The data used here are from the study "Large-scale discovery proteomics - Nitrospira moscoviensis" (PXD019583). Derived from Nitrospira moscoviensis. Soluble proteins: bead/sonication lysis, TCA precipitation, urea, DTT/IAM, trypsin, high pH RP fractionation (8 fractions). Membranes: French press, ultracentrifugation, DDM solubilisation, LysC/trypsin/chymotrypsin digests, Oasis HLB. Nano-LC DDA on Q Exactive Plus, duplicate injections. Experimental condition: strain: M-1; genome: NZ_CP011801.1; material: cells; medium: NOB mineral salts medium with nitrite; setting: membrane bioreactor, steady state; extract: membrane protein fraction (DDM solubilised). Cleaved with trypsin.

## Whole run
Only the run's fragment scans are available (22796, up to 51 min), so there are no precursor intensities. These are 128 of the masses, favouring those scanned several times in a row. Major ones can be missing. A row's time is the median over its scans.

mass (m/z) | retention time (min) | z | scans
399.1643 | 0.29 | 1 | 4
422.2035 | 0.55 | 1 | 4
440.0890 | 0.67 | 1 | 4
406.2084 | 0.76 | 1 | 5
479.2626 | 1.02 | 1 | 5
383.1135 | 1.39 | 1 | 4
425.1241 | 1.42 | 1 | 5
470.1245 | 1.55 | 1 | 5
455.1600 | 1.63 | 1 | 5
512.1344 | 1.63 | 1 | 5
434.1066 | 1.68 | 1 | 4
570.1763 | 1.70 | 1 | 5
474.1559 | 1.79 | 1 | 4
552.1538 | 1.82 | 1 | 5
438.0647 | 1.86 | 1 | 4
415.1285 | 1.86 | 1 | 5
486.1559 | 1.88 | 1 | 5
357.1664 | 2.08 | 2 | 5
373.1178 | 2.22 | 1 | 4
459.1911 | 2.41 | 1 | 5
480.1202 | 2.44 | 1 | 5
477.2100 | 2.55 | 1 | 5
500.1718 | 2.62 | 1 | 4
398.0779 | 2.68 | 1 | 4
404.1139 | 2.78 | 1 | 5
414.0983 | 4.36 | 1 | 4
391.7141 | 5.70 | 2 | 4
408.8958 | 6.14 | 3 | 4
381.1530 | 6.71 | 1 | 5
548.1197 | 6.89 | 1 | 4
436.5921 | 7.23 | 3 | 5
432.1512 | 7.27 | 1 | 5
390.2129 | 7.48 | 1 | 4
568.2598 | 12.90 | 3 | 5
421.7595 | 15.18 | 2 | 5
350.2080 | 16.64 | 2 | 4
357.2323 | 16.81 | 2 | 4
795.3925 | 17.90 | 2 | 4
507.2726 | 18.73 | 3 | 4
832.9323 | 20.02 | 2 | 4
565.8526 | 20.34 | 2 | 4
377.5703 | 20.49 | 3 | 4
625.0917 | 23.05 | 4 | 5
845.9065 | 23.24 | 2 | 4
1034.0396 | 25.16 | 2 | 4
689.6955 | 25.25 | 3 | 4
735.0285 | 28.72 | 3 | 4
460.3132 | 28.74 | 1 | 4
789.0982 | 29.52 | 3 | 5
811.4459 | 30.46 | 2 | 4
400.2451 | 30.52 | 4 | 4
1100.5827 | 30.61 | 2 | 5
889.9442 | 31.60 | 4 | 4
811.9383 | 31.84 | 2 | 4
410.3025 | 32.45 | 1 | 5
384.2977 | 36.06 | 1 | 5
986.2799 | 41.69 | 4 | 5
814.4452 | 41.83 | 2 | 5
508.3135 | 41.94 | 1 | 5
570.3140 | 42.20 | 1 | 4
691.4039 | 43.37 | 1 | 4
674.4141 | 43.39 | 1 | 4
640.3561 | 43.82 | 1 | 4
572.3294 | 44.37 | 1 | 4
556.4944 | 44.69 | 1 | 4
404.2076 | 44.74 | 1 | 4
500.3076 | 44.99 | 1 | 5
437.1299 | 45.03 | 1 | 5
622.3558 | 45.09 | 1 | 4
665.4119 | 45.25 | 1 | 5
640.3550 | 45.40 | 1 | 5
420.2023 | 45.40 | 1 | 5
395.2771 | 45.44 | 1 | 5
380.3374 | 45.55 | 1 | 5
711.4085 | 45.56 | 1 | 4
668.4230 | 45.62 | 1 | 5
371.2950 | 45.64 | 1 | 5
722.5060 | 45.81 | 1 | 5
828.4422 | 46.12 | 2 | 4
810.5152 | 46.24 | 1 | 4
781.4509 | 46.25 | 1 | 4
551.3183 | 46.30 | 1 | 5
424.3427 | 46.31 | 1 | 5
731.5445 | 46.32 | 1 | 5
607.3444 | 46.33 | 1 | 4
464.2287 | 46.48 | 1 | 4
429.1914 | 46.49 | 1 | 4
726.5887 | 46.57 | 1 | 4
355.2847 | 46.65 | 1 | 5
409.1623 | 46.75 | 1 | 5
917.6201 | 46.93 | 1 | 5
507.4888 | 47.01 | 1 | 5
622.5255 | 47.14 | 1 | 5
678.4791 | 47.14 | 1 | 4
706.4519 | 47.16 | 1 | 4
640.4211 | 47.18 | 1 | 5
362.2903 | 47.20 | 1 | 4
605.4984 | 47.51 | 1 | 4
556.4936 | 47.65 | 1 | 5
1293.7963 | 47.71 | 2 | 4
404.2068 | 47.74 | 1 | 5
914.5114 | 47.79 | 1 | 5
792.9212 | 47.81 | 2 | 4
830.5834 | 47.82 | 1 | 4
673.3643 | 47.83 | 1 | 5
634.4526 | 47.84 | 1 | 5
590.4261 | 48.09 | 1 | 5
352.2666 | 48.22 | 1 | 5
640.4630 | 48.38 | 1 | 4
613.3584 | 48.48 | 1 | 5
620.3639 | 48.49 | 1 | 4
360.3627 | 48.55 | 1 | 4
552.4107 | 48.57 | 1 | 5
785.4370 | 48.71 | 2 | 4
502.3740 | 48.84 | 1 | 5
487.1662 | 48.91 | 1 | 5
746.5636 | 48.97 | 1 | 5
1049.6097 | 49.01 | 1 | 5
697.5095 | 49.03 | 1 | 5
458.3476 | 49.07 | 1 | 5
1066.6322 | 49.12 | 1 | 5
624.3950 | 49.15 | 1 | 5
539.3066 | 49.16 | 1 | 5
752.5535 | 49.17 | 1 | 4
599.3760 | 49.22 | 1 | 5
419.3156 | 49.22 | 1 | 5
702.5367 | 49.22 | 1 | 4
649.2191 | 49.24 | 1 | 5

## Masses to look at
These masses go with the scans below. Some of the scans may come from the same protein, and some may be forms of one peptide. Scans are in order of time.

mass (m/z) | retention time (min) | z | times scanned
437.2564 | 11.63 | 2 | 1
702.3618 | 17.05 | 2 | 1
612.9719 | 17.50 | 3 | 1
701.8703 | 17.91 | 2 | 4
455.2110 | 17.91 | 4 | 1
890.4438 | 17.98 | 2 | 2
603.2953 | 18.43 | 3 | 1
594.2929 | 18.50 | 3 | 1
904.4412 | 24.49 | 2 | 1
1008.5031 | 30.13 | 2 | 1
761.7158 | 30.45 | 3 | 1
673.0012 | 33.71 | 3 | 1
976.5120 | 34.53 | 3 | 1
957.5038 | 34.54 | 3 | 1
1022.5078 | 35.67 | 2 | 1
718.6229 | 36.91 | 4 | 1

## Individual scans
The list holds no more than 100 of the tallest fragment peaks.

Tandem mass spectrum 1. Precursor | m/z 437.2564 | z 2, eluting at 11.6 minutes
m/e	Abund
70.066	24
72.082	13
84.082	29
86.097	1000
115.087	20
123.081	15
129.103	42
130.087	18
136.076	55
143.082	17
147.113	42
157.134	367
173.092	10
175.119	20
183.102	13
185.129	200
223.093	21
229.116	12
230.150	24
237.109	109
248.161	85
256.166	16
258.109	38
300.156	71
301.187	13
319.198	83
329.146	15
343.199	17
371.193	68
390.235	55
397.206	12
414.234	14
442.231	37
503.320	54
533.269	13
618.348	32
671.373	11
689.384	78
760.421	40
Peptide matches: {"LAADLAATK": "very high, 99%"}
What each peak is: immonium L/I = 86.097, a2 = 157.134, b2 = 185.129, y2 = 248.161, y3 = 319.198, y7 = 689.384, int(ADL) = 300.156, b4 = 371.193, y4 = 390.235, y5 = 503.320, y1 = 147.113, y1-18 = 129.103, y8 = 760.421, int(AAD) = 258.109, y6 = 618.348, immonium K-17 = 84.082, y2-18 = 230.150, int(AA-28) = 115.087, y1-17 = 130.087, int(AA) = 143.082, a4 = 343.199, b3 = 256.166, y3-18 = 301.187, y7-18 = 671.373, int(AT) = 173.092

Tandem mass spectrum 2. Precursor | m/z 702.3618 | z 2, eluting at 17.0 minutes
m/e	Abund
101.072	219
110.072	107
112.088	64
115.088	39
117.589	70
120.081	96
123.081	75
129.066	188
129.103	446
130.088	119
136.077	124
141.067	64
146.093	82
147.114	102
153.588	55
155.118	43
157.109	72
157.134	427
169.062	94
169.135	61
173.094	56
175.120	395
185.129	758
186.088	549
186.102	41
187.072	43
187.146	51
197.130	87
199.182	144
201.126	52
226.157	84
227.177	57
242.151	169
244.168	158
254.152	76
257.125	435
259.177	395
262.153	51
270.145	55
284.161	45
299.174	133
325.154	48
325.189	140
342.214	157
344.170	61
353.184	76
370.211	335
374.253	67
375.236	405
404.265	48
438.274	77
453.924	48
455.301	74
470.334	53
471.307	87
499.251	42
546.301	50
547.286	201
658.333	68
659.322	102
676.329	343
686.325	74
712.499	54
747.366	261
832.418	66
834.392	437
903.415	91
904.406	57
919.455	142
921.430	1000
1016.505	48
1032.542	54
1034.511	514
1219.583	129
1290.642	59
Peptide matches: {"LAGQLSSAQ(deam)GDLSR": "very high, 99%"}
What each peak is: y9 = 921.430, b2 = 185.129, int(GQ) = 186.088, y10 = 1034.511, y8 = 834.392, int(AGQ) = 257.125, a2 = 157.134, y3 = 375.236, y1 = 175.120, y6 = 676.329, b4 = 370.211, y7 = 747.366, immonium Q = 101.072, y5 = 547.286, int(AG) = 129.066, b3 = 242.151, a4 = 342.214, int(GQL) = 299.174, y12 = 1219.583, y9-18 = 903.415, b4-17 = 353.184, y1-18 = 157.109, immonium R-17 = 112.088, y13 = 1290.642, y9-17 = 904.406, int(LS) = 201.126, y2 = 262.153, y10-18 = 1016.505, int(Q(deam)G) = 187.072

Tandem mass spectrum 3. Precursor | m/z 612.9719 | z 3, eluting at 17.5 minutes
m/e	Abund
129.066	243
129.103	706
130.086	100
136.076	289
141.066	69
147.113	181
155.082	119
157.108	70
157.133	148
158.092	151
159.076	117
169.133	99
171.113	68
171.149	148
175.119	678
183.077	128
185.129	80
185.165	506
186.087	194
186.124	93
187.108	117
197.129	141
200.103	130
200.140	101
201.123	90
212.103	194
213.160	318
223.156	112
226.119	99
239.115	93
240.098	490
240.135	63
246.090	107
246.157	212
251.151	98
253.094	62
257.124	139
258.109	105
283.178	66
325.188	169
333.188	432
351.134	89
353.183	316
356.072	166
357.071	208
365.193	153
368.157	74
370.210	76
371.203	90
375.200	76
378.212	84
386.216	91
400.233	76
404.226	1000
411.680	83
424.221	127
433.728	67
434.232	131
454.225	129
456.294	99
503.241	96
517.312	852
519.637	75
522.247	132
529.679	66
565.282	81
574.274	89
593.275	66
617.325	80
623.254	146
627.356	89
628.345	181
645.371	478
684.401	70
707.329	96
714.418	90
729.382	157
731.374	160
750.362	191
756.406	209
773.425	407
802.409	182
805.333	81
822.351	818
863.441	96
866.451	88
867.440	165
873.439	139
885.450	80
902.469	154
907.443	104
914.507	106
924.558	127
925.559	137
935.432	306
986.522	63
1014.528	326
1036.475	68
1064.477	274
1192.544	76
Peptide matches: {"(cam)-AQQHANDLEQQLASAR": "low, 50%", "AQQH(cam)ANDLEQQLASAR": "very low, 20%"}
What each peak is for the first candidate: y4 = 404.226, y5 = 517.312, b7 = 822.351, y1 = 175.119, b2-17 = 240.098, y6 = 645.371, y3 = 333.188, y7 = 773.425, b8 = 935.432, b9 = 1064.477, b1 = 129.066, y2 = 246.157, y7-17 = 756.406, int(AN) = 186.087, y6-17 = 628.345, y8 = 902.469, y1-17 = 158.092, int(LA-28) = 157.133, b2 = 257.124, b4 = 522.247, int(AS) = 159.076, int(EQ) = 258.109, a8 = 907.443, b6 = 707.329, b2-18 = 239.115, y4-18 = 386.216, y6-18 = 627.356, y7-18^2 = 378.212, b7^2 = 411.680, b7-17 = 805.333, a5 = 565.282, int(LA) = 185.129, y8-17 = 885.450, b10 = 1192.544, int(QQL) = 370.210, b3-17 = 368.157, y1-18 = 157.108, int(AS-18) = 141.066, b5 = 593.275

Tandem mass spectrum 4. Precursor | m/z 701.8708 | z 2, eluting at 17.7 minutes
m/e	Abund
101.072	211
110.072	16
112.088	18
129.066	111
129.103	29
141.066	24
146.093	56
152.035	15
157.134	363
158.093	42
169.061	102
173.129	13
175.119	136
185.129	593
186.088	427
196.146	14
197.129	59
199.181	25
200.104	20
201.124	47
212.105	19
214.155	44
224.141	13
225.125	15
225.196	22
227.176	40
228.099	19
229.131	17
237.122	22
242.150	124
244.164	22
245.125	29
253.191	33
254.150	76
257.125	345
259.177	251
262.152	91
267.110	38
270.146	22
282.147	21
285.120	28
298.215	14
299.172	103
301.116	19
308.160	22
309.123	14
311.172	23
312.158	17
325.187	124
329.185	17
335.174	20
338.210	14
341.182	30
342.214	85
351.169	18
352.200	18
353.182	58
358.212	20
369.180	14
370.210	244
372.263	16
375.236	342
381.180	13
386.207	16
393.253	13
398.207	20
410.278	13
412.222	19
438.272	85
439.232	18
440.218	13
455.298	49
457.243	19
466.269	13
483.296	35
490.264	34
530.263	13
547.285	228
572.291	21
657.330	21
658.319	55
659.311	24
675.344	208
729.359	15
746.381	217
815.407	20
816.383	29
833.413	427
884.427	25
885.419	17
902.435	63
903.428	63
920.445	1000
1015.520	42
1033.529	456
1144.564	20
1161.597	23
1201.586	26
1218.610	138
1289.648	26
Against scan 2, the neutral mass is about 0.98 Da lighter. Shared peaks include scan 2's b2, b3, b4, y1, y2, y3 and y5. Shifted by that mass: scan 2's y6 to 675.344, y7 to 746.381, y8 to 833.413, y9 to 920.445, y10 to 1033.529.
Peptide matches: {"LAGQLSSAQGDLSR": "very high, 99%"}
What each peak is: y9 = 920.445, b2 = 185.129, y10 = 1033.529, y8 = 833.413, int(GQ) = 186.088, a2 = 157.134, int(AGQ) = 257.125, y3 = 375.236, b4 = 370.210, y5 = 547.285, y7 = 746.381, immonium Q = 101.072, y6 = 675.344, y12 = 1218.610, y1 = 175.119, b3 = 242.150, int(AG) = 129.066, int(GQL) = 299.172, y2 = 262.152, a4 = 342.214, y9-18 = 902.435, b4-17 = 353.182, y6-17 = 658.319, a5 = 455.298, int(LS) = 201.124, a3 = 214.155, y1-17 = 158.093, y10-18 = 1015.520, b5 = 483.296, y4 = 490.264, y2-17 = 245.125, y8-17 = 816.383, y13 = 1289.648, y12-17 = 1201.586, y11 = 1161.597, int(QLS-18) = 311.172, y11-18^2 = 572.291, y6-18 = 657.330, y11-17 = 1144.564, y3-17 = 358.212, int(AQ) = 200.104, y8-18 = 815.407, int(QGD) = 301.116, b4-18 = 352.200, immonium R-17 = 112.088, int(QLS) = 329.185, int(GQLS) = 386.207, y7-17 = 729.359, b5-17 = 466.269, int(LS-28) = 173.129, b3-18 = 224.141, y5-17 = 530.263

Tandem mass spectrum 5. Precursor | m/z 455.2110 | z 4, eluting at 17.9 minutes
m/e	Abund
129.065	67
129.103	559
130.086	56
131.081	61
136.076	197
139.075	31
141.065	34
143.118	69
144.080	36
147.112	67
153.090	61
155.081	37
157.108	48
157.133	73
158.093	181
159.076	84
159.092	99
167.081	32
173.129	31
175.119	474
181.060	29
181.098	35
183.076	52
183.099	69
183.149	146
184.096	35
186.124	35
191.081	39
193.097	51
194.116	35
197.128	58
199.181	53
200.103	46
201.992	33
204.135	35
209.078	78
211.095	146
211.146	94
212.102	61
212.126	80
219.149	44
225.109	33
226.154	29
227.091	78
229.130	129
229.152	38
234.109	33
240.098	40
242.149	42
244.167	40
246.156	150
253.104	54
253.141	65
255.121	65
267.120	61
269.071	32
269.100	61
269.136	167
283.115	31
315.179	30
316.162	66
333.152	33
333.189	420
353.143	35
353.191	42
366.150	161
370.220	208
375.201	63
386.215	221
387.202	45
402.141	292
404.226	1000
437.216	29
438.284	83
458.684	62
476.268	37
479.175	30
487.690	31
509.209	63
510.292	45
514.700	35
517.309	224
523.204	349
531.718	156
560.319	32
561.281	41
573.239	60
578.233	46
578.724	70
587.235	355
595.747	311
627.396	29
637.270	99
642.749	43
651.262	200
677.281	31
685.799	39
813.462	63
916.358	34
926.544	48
Peptide matches: {"AQQHANDLEQQLASAR plus a calcium ion in place of two protons (+37.947 Da), site not determined": "high, 90%"}
What each peak is: y4 = 404.226, y1 = 175.119, y3 = 333.189, b10^2 = 587.235, b9^2 = 523.204, b7^2 = 402.141, y5 = 517.309, y4-18 = 386.215, b11^2 = 651.262, y1-17 = 158.093, y2 = 246.156, y2-17 = 229.130, int(AS) = 159.076, b10-17^2 = 578.724, y3-17 = 316.162, b8^2 = 458.684, int(AS-28) = 131.081, b2-17 = 183.076, y1-18 = 157.108, b10-18^2 = 578.233, b2 = 200.103, y4-17 = 387.202, b11-17^2 = 642.749, int(QL) = 242.149, b8 = 916.358, int(AS-18) = 141.065, y3-18 = 315.179

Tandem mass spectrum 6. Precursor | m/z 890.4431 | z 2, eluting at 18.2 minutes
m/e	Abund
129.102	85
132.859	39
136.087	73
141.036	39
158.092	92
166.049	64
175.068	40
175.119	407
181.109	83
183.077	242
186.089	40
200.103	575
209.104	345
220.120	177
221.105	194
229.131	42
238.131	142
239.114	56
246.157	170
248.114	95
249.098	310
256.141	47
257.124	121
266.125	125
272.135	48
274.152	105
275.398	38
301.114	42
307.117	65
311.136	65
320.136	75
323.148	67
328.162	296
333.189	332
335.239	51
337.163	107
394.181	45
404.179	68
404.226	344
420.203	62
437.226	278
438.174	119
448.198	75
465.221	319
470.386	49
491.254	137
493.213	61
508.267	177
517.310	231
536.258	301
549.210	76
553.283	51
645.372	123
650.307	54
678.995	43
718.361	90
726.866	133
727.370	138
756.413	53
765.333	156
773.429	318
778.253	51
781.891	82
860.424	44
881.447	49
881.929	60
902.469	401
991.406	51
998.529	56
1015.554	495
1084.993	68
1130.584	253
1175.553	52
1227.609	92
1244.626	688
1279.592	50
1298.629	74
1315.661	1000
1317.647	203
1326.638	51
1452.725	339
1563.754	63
Against scan 5, this peptide measures about 37.94 Da lighter. Recurring here: scan 5's b2, y1, y2, y3, y4 and y5.
Peptide matches: {"AQQHANDLEQQLASAR": "very high, 99%"}
What each peak is: y12 = 1315.661, y11 = 1244.626, b2 = 200.103, y9 = 1015.554, y1 = 175.119, y8 = 902.469, int(HA) = 209.104, y4 = 404.226, y13 = 1452.725, y3 = 333.189, b4 = 465.221, y7 = 773.429, b5 = 536.258, b3 = 328.162, a4 = 437.226, y10 = 1130.584, b2-17 = 183.077, y5 = 517.310, a5 = 508.267, y2 = 246.157, b7 = 765.333, int(QH-28) = 238.131, y13^2 iso1 = 727.370, y13^2 = 726.866, int(QH) = 266.125, y6 = 645.372, int(QQ) = 257.124, int(HAND) = 438.174, int(QHA) = 337.163, y1-17 = 158.092, y11-17 = 1227.609, int(HA-28) = 181.109, y14-18^2 = 781.891, b4-17 = 448.198, y12-17 = 1298.629, int(HAN) = 323.148, b3-17 = 311.136, y14-17 = 1563.754, precursor-17^2 = 881.929, y9-17 = 998.529, b6 = 650.307, y2-17 = 229.131, int(AND) = 301.114, int(AN) = 186.089

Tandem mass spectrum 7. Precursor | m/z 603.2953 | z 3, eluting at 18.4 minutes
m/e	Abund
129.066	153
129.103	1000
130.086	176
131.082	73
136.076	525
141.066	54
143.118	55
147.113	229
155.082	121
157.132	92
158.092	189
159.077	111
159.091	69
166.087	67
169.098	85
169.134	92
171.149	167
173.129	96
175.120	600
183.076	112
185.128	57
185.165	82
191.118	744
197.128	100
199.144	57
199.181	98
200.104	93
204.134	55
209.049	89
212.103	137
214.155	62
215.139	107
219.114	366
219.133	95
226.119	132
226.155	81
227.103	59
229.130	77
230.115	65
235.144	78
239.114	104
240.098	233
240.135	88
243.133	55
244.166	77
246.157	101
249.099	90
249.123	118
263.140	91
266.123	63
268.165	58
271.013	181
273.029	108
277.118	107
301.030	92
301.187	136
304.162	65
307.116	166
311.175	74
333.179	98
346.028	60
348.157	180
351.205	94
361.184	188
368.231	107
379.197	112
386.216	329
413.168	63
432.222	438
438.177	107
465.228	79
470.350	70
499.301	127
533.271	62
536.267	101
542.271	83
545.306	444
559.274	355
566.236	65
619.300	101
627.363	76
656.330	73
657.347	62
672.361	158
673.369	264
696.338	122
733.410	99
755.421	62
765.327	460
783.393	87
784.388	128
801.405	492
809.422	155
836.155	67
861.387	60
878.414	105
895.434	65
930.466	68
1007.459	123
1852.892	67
Relative to scan 6, the neutral mass is about 27.99 Da heavier. The peaks in common include scan 6's b2, b4, b7, y1 and y2. Moved by the same mass: scan 6's y3 to 361.184, y4 to 432.222, y5 to 545.306, y6 to 673.369, y8 to 930.466.
Peptide matches: {"AQQHANDLEQQLAS(fo)AR": "high, 90%"}
What each peak is: y1 = 175.120, b7 = 765.327, y5 = 545.306, y4 = 432.222, y6 = 673.369, y1-17 = 158.092, y3 = 361.184, b9 = 1007.459, b2-17 = 183.076, int(HAND) = 438.177, b8 = 878.414, y2 = 246.157, b2 = 200.104, b4 = 465.228, y2-17 = 229.130, y8 = 930.466, b8-17 = 861.387

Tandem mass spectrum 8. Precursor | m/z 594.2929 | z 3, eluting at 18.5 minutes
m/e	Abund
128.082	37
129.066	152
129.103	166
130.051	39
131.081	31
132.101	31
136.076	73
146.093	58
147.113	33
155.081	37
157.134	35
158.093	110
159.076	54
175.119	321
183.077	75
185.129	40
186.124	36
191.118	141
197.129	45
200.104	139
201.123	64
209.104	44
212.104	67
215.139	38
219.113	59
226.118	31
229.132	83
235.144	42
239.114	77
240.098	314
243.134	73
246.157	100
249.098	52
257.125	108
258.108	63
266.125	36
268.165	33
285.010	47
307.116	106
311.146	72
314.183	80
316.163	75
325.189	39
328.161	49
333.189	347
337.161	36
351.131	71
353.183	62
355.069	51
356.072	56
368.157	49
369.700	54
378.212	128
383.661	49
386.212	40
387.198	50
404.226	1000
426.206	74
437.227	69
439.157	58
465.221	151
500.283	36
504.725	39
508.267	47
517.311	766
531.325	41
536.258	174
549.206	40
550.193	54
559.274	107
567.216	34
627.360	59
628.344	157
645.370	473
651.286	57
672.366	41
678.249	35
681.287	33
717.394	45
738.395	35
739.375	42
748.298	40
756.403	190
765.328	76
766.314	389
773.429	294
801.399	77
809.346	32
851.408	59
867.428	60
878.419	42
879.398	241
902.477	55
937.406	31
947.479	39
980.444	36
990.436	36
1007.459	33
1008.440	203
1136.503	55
Against scan 6, the neutral mass is about 0.99 Da heavier. Recurring here: scan 6's y1, y2, y3, y4, y5, y6, y7 and y8. Shifted by that mass: scan 6's b6 to 651.286, b7 to 766.314.
Peptide matches: {"AQQHAN(deam)DLEQQLASAR": "very high, 99%"}
What each peak is: y4 = 404.226, y5 = 517.311, y6 = 645.370, b7 = 766.314, y3 = 333.189, y1 = 175.119, int(EQ-18) = 240.098, y7 = 773.429, b8 = 879.398, b9 = 1008.440, y7-17 = 756.403, b5 = 536.258, y6-17 = 628.344, b4 = 465.221, b2 = 200.104, y7-18^2 = 378.212, y1-17 = 158.093, int(QQ) = 257.125, y2 = 246.157, y2-17 = 229.132, y6-18^2 = 314.183, y3-17 = 316.163, b2-17 = 183.077, int(LE) = 243.134, a4 = 437.227, int(EQ) = 258.108, a8 = 851.408, y6-18 = 627.360, int(HAN(deam)D) = 439.157, b6 = 651.286, b10 = 1136.503, y8 = 902.477, int(AS) = 159.076, y4-17 = 387.198, b7^2 = 383.661, b3 = 328.161, a5 = 508.267, int(HA) = 209.104, b7-18 = 748.298, y4-18 = 386.212, int(LA) = 185.129, b9^2 = 504.725, int(LE-28) = 215.139, int(QHA) = 337.161, a9 = 980.444, b9-18 = 990.436, y5-17 = 500.283, int(QH) = 266.125, int(LA-28) = 157.134, int(AS-28) = 131.081

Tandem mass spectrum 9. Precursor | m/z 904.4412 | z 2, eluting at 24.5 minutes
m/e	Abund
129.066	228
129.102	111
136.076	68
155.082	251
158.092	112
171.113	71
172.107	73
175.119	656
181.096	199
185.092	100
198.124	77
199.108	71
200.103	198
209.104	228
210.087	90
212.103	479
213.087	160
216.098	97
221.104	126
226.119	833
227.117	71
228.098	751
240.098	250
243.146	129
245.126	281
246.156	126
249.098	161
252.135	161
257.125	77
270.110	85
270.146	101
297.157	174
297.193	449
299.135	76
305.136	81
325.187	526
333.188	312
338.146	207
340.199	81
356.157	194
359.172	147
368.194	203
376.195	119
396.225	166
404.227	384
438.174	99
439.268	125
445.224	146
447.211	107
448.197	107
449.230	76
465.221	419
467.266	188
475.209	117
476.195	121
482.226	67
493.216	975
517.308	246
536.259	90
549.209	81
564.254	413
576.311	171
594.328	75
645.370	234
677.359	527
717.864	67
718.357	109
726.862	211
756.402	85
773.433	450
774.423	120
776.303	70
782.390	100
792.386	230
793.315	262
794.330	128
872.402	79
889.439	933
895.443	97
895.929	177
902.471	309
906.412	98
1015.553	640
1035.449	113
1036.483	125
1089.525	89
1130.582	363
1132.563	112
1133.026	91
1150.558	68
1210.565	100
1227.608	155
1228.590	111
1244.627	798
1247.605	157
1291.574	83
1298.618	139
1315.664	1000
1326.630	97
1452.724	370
Against scan 6, the neutral mass is about 28.00 Da heavier. Shared peaks include scan 6's y7, y8, y9, y10, y11, y12, y13 and y13^2. Moved by the same mass: scan 6's b2 to 228.098, b3 to 356.157, b4 to 493.216, b5 to 564.254.
Peptide matches: {"(fo)-AQQHANDLEQQLASAR": "high, 85%"}
What each peak is: y12 = 1315.664, b4 = 493.216, y11 = 1244.627, b2 = 228.098, y1 = 175.119, y9 = 1015.553, y7 = 773.433, a4 = 465.221, b5 = 564.254, y4 = 404.227, y13 = 1452.724, y10 = 1130.582, y3 = 333.188, y8 = 902.471, y5 = 517.308, y6 = 645.370, int(HA) = 209.104, y13^2 = 726.862, b3-18 = 338.146, a2 = 200.103, b3 = 356.157, precursor-17^2 = 895.929, y11-17 = 1227.608, y2 = 246.156, b4-17 = 476.195, b4-18 = 475.209, b9 = 1035.449, y1-17 = 158.092, y13-17^2 = 718.357, int(HAND) = 438.174, b8 = 906.412, precursor-18^2 = 895.443, b2-18 = 210.087, a5 = 536.259, y7-17 = 756.402, b11 = 1291.574, int(QQ) = 257.125, b7-17 = 776.303, y13-18^2 = 717.864

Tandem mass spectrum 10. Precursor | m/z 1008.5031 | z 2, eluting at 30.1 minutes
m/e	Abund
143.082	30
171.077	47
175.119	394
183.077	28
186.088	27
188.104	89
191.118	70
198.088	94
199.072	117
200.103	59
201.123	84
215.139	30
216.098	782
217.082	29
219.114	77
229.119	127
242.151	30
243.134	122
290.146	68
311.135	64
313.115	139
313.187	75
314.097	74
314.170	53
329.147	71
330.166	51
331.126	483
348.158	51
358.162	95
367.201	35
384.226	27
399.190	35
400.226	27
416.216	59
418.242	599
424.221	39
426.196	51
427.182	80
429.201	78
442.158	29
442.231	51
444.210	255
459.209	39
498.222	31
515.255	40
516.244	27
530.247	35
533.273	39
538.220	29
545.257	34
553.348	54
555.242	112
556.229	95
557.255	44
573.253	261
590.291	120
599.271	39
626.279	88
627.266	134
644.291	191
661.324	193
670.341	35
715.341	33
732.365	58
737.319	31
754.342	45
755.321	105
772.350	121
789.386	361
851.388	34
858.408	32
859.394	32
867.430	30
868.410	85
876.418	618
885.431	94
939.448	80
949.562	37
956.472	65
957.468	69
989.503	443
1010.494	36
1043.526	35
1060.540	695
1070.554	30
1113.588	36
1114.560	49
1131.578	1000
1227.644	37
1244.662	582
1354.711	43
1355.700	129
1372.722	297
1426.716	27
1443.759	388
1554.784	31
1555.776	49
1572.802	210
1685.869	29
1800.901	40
Peptide matches: {"NTDLEAQLAALSGAAGDKDR": "very high, 99%"}
What each peak is: y12 = 1131.578, b2 = 216.098, y11 = 1060.540, y9 = 876.418, y3 = 418.242, y13 = 1244.662, b3 = 331.126, y10 = 989.503, y1 = 175.119, y15 = 1443.759, y8 = 789.386, y14 = 1372.722, b5 = 573.253, b4 = 444.210, y16 = 1572.802, y6 = 661.324, b6 = 644.291, b3-18 = 313.115, b6-17 = 627.266, int(DL) = 229.119, int(LE) = 243.134, b7 = 772.350, y5 = 590.291, b2-17 = 199.072, b5-18 = 555.242, b7-17 = 755.321, int(DLE) = 358.162, b5-17 = 556.229, b8 = 885.431, b2-18 = 198.088, a2 = 188.104, b6-18 = 626.279, b8-17 = 868.410, int(LS) = 201.123, b9-17 = 939.448, b4-17 = 427.182, int(DLEA) = 429.201, int(AQL) = 313.187, b3-17 = 314.097, int(EAQ) = 329.147, b9 iso1 = 957.468, y2 = 290.146, b9 = 956.472, int(EAQ-18) = 311.135, a4 = 416.216, int(AQ) = 200.103, y7 = 732.365, int(LEA) = 314.170, int(TDL) = 330.166, b4-18 = 426.196, int(LEAQ) = 442.231, y12-17 = 1114.560, y16-17 = 1555.776, b7-18 = 754.342, y14-18 = 1354.711, y4-18 = 515.255, y18 = 1800.901, int(TDLE) = 459.209, y4 = 533.273, a5 = 545.257, y7-17 = 715.341, y9-17 = 859.394, y9-18 = 858.408, y16-18 = 1554.784, int(LE-28) = 215.139, int(QL) = 242.151, b8-18 = 867.430, int(AA) = 143.082, int(TD) = 217.082, y4-17 = 516.244, int(AQLA) = 384.226, b15 = 1426.716

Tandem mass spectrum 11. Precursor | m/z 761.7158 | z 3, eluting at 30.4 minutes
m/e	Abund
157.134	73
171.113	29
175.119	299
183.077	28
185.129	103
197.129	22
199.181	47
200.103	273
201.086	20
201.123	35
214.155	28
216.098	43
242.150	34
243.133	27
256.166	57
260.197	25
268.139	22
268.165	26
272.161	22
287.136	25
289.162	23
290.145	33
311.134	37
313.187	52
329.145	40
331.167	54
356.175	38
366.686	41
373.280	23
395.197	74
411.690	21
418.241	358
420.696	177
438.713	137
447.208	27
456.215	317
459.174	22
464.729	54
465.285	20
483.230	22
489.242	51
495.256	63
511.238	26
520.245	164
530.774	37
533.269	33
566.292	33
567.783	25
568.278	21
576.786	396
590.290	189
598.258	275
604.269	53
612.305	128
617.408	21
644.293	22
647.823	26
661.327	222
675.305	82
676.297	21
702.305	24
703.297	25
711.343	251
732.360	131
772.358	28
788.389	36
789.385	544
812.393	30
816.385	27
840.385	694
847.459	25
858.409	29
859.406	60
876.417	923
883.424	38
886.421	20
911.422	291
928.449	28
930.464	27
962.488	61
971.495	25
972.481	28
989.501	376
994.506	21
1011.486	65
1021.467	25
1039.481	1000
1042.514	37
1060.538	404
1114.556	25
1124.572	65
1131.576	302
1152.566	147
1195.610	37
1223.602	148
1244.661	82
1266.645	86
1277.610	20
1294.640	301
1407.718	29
Relative to scan 10, this peptide measures about 267.13 Da heavier. The peaks in common include that scan's y6, y7, y8, y9, y10, y11, y12 and y13. Shifted by that mass: scan 10's b2 to 483.230 (b4 here), b3 to 598.258 (b5 here), b4 to 711.343 (b6 here), b5 to 840.385 (b7 here), b6 to 911.422 (b8 here).
Peptide matches: {"(pyro)-QRNTDLEAQLAALSGAAGDKDR": "very high, 99%"}
What each peak is: b9 = 1039.481, y9 = 876.417, b7 = 840.385, y8 = 789.385, y11 = 1060.538, b10^2 = 576.786, y10 = 989.501, y3 = 418.241, b8^2 = 456.215, y12 = 1131.576, b12 = 1294.640, y1 = 175.119, b8 = 911.422, b5 = 598.258, int(AQ) = 200.103, b6 = 711.343, y6 = 661.327, y5 = 590.290, b7^2 = 420.696, b9^2 = 520.245, b11 = 1223.602, b10 = 1152.566, y9^2 = 438.713, y7 = 732.360, b11^2 = 612.305, int(LA) = 185.129, a12 = 1266.645, y13 = 1244.661, y8^2 = 395.197, int(LA-28) = 157.134, a9 = 1011.486, a10 = 1124.572, y10^2 = 495.256, int(LAA) = 256.166, y6^2 = 331.167, int(AQL) = 313.187, int(NT) = 216.098, y7^2 = 366.686, int(EAQ) = 329.145, b6^2 = 356.175, a8 = 883.424, y11^2 = 530.774, a11 = 1195.610, int(EAQ-18) = 311.134, int(LS) = 201.123, int(QL) = 242.150, y12^2 = 566.292, y4 = 533.269, y2 = 290.145, a7 = 812.393, b13 = 1407.718, y9-18 = 858.409, int(QL-28) = 214.155, y8-17 = 772.358, int(EA-18) = 183.077, y10-17 = 972.481, b8-18^2 = 447.208, int(LE) = 243.133, b12^2 = 647.823, b9-18^2 = 511.238, y5-17^2 = 287.136, b10-18^2 = 567.783, b9-18 = 1021.467, y10-18 = 971.495, y12-17 = 1114.556, b2 = 268.139, b4 = 483.230, int(ALS) = 272.161, b10-17^2 = 568.278, b7-18^2 = 411.690, b12-17 = 1277.610, int(EA) = 201.086

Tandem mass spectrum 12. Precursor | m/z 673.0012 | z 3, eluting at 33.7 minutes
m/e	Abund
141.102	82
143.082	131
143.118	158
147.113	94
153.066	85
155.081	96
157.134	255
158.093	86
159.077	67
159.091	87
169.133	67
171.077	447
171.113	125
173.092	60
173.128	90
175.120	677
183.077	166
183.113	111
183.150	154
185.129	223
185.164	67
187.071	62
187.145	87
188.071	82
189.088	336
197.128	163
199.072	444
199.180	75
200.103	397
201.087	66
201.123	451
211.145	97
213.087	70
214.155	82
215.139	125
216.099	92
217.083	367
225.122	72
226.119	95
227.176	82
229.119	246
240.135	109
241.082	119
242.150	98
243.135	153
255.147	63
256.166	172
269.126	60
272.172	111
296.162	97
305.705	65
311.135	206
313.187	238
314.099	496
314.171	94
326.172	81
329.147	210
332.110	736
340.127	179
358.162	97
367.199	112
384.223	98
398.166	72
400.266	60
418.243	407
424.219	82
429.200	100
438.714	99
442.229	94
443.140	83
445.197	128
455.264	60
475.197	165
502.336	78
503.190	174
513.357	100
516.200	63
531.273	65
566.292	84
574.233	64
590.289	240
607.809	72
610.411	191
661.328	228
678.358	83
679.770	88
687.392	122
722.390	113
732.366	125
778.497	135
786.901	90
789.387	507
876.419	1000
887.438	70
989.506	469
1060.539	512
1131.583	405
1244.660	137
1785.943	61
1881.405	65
Against scan 10, this peptide measures about 0.99 Da heavier. Recurring here: that scan's y6, y7, y8, y9, y10, y11, y12 and y13. Shifted by that mass: that scan's b2 to 217.083, b3 to 332.110, b4 to 445.197, b5 to 574.233.
Peptide matches: {"N(deam)TDLEAQLAALSGAAGDKDR": "high, 95%"}
What each peak is: y9 = 876.419, b3 = 332.110, y1 = 175.120, y11 = 1060.539, y8 = 789.387, b3-18 = 314.099, y10 = 989.506, int(LS) = 201.123, b2-18 = 199.072, y3 = 418.243, y12 = 1131.583, int(AQ) = 200.103, b2 = 217.083, a2 = 189.088, int(LA-28) = 157.134, int(DL) = 229.119, y5 = 590.289, int(AQL) = 313.187, y6 = 661.328, int(LA) = 185.129, int(EAQ) = 329.147, int(EAQ-18) = 311.135, int(LAA) = 256.166, int(EA-18) = 183.077, int(LE) = 243.135, y13 = 1244.660, int(AA) = 143.082, b4 = 445.197, y7 = 732.366, int(LE-28) = 215.139, y15^2 = 722.390, int(LS-18) = 183.113, int(DLEA) = 429.200, y9^2 = 438.714, int(QL) = 242.150, int(AQLA) = 384.223, int(DLE) = 358.162, int(LEA-18) = 296.162, int(LEA) = 314.171, int(LEAQ) = 442.229, int(SGA) = 216.099, y16^2 = 786.901, int(LS-28) = 173.128, y1-17 = 158.093, y12^2 = 566.292, y14-17^2 = 678.358, int(QL-28) = 214.155, int(LE-18) = 225.122, int(EA) = 201.087, b5 = 574.233, int(EA-28) = 173.092

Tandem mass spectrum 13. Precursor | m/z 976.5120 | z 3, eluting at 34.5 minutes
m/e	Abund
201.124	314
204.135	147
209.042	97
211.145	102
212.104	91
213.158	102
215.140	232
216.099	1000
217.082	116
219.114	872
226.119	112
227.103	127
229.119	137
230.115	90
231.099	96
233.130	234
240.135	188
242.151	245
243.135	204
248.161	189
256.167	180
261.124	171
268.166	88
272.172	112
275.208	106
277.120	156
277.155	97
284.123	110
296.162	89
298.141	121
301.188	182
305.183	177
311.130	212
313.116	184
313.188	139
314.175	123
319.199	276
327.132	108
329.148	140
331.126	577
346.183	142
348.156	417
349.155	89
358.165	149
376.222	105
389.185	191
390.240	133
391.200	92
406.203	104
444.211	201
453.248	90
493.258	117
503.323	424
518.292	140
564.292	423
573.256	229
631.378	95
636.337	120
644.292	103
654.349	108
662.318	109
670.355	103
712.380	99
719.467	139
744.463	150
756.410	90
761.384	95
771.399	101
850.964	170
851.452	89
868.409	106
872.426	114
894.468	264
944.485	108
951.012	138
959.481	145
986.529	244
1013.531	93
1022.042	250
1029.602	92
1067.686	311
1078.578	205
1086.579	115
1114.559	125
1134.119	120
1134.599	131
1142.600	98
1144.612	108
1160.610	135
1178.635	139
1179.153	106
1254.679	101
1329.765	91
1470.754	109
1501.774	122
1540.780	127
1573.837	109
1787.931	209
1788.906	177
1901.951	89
Compared with scan 10, the neutral mass is about 911.52 Da heavier. Shared peaks include that scan's b2, b3, b4, b5 and b6. Shifted by that mass: scan 10's y3 to 1329.765 (y12 here), y9 to 1787.931 (y18 here).
Peptide matches: {"NTDLEAQLAALSGAAGDK(cam)DRLAADLAATK": "low, 50%", "NTDLEAQLAALSGAAGDKD(cam)RLAADLAATK": "very low, 15%"}
What each peak is for the first candidate: b2 = 216.099, b3 = 331.126, y5 = 503.323, y3 = 319.199, y18^2 = 894.468, y21^2 = 1022.042, y20^2 = 986.529, b5 = 573.256, y18 = 1787.931, y22^2 = 1078.578, b4 = 444.211, y2 = 248.161, b3-18 = 313.116, y3-18 = 301.188, int(LAA) = 256.167, y17^2 = 850.964, int(DLE) = 358.165, int(EAQ) = 329.148, int(AQL) = 313.188, y19^2 = 951.012, y4 = 390.240, int(LEA) = 314.175, y14 = 1501.774, y23-17^2 = 1134.119, y11 = 1144.612, b8-17 = 868.409, b6 = 644.292, y23^2 = 1142.600, y21-17^2 = 1013.531, y10 = 1029.602, y12 = 1329.765, int(LEA-18) = 296.162

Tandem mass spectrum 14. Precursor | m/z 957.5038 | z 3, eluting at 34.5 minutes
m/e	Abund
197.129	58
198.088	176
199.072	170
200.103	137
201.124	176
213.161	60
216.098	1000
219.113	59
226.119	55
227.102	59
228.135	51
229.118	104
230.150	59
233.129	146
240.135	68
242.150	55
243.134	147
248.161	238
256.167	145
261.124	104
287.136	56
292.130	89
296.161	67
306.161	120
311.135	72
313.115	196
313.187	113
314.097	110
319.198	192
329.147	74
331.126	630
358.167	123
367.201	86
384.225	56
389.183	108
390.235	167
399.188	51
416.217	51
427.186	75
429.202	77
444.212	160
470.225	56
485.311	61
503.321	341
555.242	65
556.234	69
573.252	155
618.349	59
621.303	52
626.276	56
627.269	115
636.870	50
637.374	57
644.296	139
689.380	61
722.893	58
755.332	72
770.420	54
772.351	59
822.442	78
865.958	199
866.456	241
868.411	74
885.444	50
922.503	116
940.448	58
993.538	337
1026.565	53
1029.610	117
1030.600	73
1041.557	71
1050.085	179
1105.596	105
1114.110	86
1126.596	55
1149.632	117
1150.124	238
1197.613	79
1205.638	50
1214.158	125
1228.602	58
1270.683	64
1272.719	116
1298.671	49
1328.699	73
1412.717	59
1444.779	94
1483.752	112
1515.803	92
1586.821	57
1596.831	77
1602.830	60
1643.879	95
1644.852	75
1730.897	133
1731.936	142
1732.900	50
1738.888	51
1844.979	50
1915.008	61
Against scan 10, this peptide measures about 854.50 Da heavier. Recurring here: that scan's b2, b3, b4, b5, b6, b7 and b8. Shifted by that mass: that scan's y1 to 1029.610 (y10 here), y3 to 1272.719 (y12 here), y5 to 1444.779 (y14 here), y6 to 1515.803 (y15 here), y8 to 1643.879 (y17 here).
Peptide matches: {"NTDLEAQLAALSGAAGDKDRLAADLAATK": "very high, 99%"}
What each peak is: b2 = 216.098, b3 = 331.126, y5 = 503.321, y21^2 = 993.538, y18^2 iso1 = 866.456, y2 = 248.161, y18^2 = 865.958, b3-18 = 313.115, y3 = 319.198, y22^2 = 1050.085, int(LS) = 201.124, b2-18 = 198.088, b2-17 = 199.072, y4 = 390.235, b4 = 444.212, b5 = 573.252, int(LE) = 243.134, int(LAA) = 256.167, b6 = 644.296, int(AQ) = 200.103, y18 = 1730.897, y25^2 = 1214.158, y24^2 = 1149.632, y10 = 1029.610, y12 = 1272.719, y19^2 = 922.503, b6-17 = 627.269, int(AQL) = 313.187, b16 = 1483.752, b3-17 = 314.097, y23-17^2 = 1105.596, int(DL) = 229.118, y17 = 1643.879, y14 = 1444.779, y15 = 1515.803, y23^2 = 1114.110, y17^2 = 822.442, int(DLEA) = 429.202, b4-17 = 427.186, int(EAQ) = 329.147, b8-17 = 868.411, int(EAQ-18) = 311.135, b7-17 = 755.332, y22-17^2 = 1041.557, b5-17 = 556.234, b5-18 = 555.242, y26^2 = 1270.683, y7 = 689.380, y20 = 1915.008, y5-18 = 485.311, y6 = 618.349, b7 = 772.351, y2-18 = 230.150, y14^2 = 722.893, y12^2 iso1 = 637.374, int(SGAA) = 287.136, int(AQLA) = 384.225, b6-18 = 626.276, int(QL) = 242.150, a4 = 416.217, y12^2 = 636.870, y25-17^2 = 1205.638, b8 = 885.444

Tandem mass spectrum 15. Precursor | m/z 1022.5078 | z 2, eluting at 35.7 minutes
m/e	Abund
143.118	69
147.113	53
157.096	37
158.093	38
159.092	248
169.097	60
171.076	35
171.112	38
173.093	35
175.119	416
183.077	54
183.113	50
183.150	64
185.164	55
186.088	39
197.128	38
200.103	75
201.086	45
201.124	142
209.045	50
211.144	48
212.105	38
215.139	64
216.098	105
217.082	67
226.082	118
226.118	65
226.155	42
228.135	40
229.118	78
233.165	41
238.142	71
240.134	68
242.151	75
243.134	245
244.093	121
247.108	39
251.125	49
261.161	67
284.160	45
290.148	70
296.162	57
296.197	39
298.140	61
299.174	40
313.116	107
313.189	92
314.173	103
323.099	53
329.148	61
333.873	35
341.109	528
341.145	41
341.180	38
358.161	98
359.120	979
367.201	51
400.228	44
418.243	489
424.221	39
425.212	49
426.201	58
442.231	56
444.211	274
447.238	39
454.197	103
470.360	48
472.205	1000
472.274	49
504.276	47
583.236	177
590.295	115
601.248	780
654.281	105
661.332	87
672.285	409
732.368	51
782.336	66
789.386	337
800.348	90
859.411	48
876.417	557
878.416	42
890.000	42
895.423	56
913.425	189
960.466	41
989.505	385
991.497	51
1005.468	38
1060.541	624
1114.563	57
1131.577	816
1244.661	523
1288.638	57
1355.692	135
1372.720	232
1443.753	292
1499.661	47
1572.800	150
Against scan 10, the neutral mass is about 28.01 Da heavier. Recurring here: scan 10's y9, y10, y11, y12, y13, y14, y15 and y16. Moved by the same mass: scan 10's b5 to 601.248, b6 to 672.285, b7 to 800.348, b8 to 913.425.
Peptide matches: {"(fo)-NTDLEAQLAALSGAAGDKDR": "high, 90%"}
What each peak is: b4 = 472.205, b3 = 359.120, y12 = 1131.577, b5 = 601.248, y11 = 1060.541, y9 = 876.417, b3-18 = 341.109, y13 = 1244.661, y3 = 418.243, y1 = 175.119, b6 = 672.285, y10 = 989.505, y8 = 789.386, y15 = 1443.753, a4 = 444.211, int(LE) = 243.134, y14 = 1372.720, b8 = 913.425, b5-18 = 583.236, y16 = 1572.800, int(LS) = 201.124, y14-17 = 1355.692, b2 = 244.093, b2-18 = 226.082, y5 = 590.295, a2 = 216.098, b6-18 = 654.281, b4-18 = 454.197, int(LEA) = 314.173, int(DLE) = 358.161, int(AQL) = 313.189, b7 = 800.348, y6 = 661.332, int(DL) = 229.118, int(QL) = 242.151, int(AQ) = 200.103, y2 = 290.148, int(TD) = 217.082, b7-18 = 782.336, int(LE-28) = 215.139, int(EAQ) = 329.148, int(LEA-18) = 296.162, int(LEAQ) = 442.231, b8-18 = 895.423, int(EA-18) = 183.077, y7 = 732.368, int(LS-18) = 183.113, int(EA) = 201.086, y3-18 = 400.228, y1-17 = 158.093, int(EA-28) = 173.093

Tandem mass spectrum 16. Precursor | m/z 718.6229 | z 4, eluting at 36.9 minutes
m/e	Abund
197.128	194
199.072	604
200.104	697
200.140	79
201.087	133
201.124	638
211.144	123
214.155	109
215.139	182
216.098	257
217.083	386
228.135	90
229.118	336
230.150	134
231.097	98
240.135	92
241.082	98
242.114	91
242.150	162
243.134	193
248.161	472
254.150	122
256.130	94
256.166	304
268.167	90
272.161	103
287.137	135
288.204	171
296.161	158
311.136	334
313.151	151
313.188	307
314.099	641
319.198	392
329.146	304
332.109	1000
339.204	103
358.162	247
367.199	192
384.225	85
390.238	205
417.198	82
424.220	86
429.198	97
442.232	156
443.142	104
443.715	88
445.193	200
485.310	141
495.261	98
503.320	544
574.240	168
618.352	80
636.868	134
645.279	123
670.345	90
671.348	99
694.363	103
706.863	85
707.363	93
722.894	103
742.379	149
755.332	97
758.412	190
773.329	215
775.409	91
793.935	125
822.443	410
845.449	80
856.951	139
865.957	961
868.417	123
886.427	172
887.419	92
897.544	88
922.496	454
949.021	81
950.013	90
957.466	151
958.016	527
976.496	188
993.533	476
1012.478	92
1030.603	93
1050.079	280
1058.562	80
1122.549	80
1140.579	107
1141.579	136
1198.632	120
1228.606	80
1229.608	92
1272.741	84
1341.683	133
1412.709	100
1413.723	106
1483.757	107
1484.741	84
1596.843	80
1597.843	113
Against scan 14, this peptide measures about 0.97 Da heavier. Recurring here: that scan's y12, y12^2, y14^2, y17^2, y18^2, y19^2, y21^2 and y22^2. Moved by the same mass: scan 14's b4 to 445.193, b6 to 645.279, b7 to 773.329, b8 to 886.427, b16 to 1484.741.
Peptide matches: {"N(deam)TDLEAQLAALSGAAGDKDRLAADLAATK": "high, 95%"}
What each peak is: b3 = 332.109, y18^2 = 865.957, int(AQ) = 200.104, b3-18 = 314.099, int(LS) = 201.124, b2-18 = 199.072, y5 = 503.320, y20^2 = 958.016, y21^2 = 993.533, y2 = 248.161, y19^2 = 922.496, y17^2 = 822.443, y3 = 319.198, b2 = 217.083, int(DL) = 229.118, int(EAQ-18) = 311.136, int(AQL) = 313.188, int(EAQ) = 329.146, int(LAA) = 256.166, y22^2 = 1050.079, int(SGA) = 216.098, int(DLE) = 358.162, b7 = 773.329, y4 = 390.238, b4 = 445.193, int(LE) = 243.134, y15^2 = 758.412, int(LE-28) = 215.139, b8 = 886.427, b5 = 574.240, int(QL) = 242.150, int(LEAQ) = 442.232, b9 = 957.466, y5-18 = 485.310, y18-18^2 = 856.951, b11 = 1141.579, int(SGAA) = 287.137, y2-18 = 230.150, y12^2 = 636.868, int(EA) = 201.087, y16^2 = 793.935, b6 = 645.279, b8-18 = 868.417, int(ALS-18) = 254.150, int(QL-28) = 214.155, y14^2 = 722.894, int(ALS) = 272.161, b7-18 = 755.332, int(DLEA) = 429.198, b12 iso1 = 1229.608, int(AQLA) = 384.225, b16 = 1484.741, y12 = 1272.741, a4 = 417.198, y20-18^2 = 949.021, b12 = 1228.606, y6 = 618.352

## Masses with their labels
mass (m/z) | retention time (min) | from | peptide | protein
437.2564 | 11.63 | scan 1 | LAADLAATK | Putative Outer membrane protein, OmpA/MotB family (A0A0K2G6R5)
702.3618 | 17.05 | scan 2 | LAGQLSSAQ(deam)GDLSR | Putative Outer membrane protein, OmpA/MotB family (A0A0K2G6R5)
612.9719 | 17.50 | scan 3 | (cam)-AQQHANDLEQQLASAR (uncertain) | Putative Outer membrane protein, OmpA/MotB family (A0A0K2G6R5), if the peptide is right
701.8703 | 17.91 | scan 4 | LAGQLSSAQGDLSR | Putative Outer membrane protein, OmpA/MotB family (A0A0K2G6R5)
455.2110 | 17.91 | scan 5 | AQQHANDLEQQLASAR with a calcium ion in place of two protons (+37.947 Da) (unlocalised) | Putative Outer membrane protein, OmpA/MotB family (A0A0K2G6R5)
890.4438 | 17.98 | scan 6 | AQQHANDLEQQLASAR | Putative Outer membrane protein, OmpA/MotB family (A0A0K2G6R5)
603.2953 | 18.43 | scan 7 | AQQHANDLEQQLAS(fo)AR | Putative Outer membrane protein, OmpA/MotB family (A0A0K2G6R5)
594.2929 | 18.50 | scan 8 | AQQHAN(deam)DLEQQLASAR | Putative Outer membrane protein, OmpA/MotB family (A0A0K2G6R5)
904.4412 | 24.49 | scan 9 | (fo)-AQQHANDLEQQLASAR | Putative Outer membrane protein, OmpA/MotB family (A0A0K2G6R5)
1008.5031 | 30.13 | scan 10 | NTDLEAQLAALSGAAGDKDR | Putative Outer membrane protein, OmpA/MotB family (A0A0K2G6R5)
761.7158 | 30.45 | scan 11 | (pyro)-QRNTDLEAQLAALSGAAGDKDR | Putative Outer membrane protein, OmpA/MotB family (A0A0K2G6R5)
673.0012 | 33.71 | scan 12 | N(deam)TDLEAQLAALSGAAGDKDR | Putative Outer membrane protein, OmpA/MotB family (A0A0K2G6R5)
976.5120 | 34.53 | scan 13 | NTDLEAQLAALSGAAGDK(cam)DRLAADLAATK (uncertain) | Putative Outer membrane protein, OmpA/MotB family (A0A0K2G6R5), if the peptide is right
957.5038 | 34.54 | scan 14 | NTDLEAQLAALSGAAGDKDRLAADLAATK | Putative Outer membrane protein, OmpA/MotB family (A0A0K2G6R5)
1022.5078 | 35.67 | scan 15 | (fo)-NTDLEAQLAALSGAAGDKDR | Putative Outer membrane protein, OmpA/MotB family (A0A0K2G6R5)
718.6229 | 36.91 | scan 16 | N(deam)TDLEAQLAALSGAAGDKDRLAADLAATK | Putative Outer membrane protein, OmpA/MotB family (A0A0K2G6R5)

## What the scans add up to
- Scans 1, 2, 4, 5, 6, 7, 8, 9, 10, 11, 12, 14, 15 and 16: 6 peptides of Putative Outer membrane protein, OmpA/MotB family (NITMOv2_0198, A0A0K2G6R5). These scans cover residues 109-169 of its 415 residues. Scans 3 and 13 may belong here too.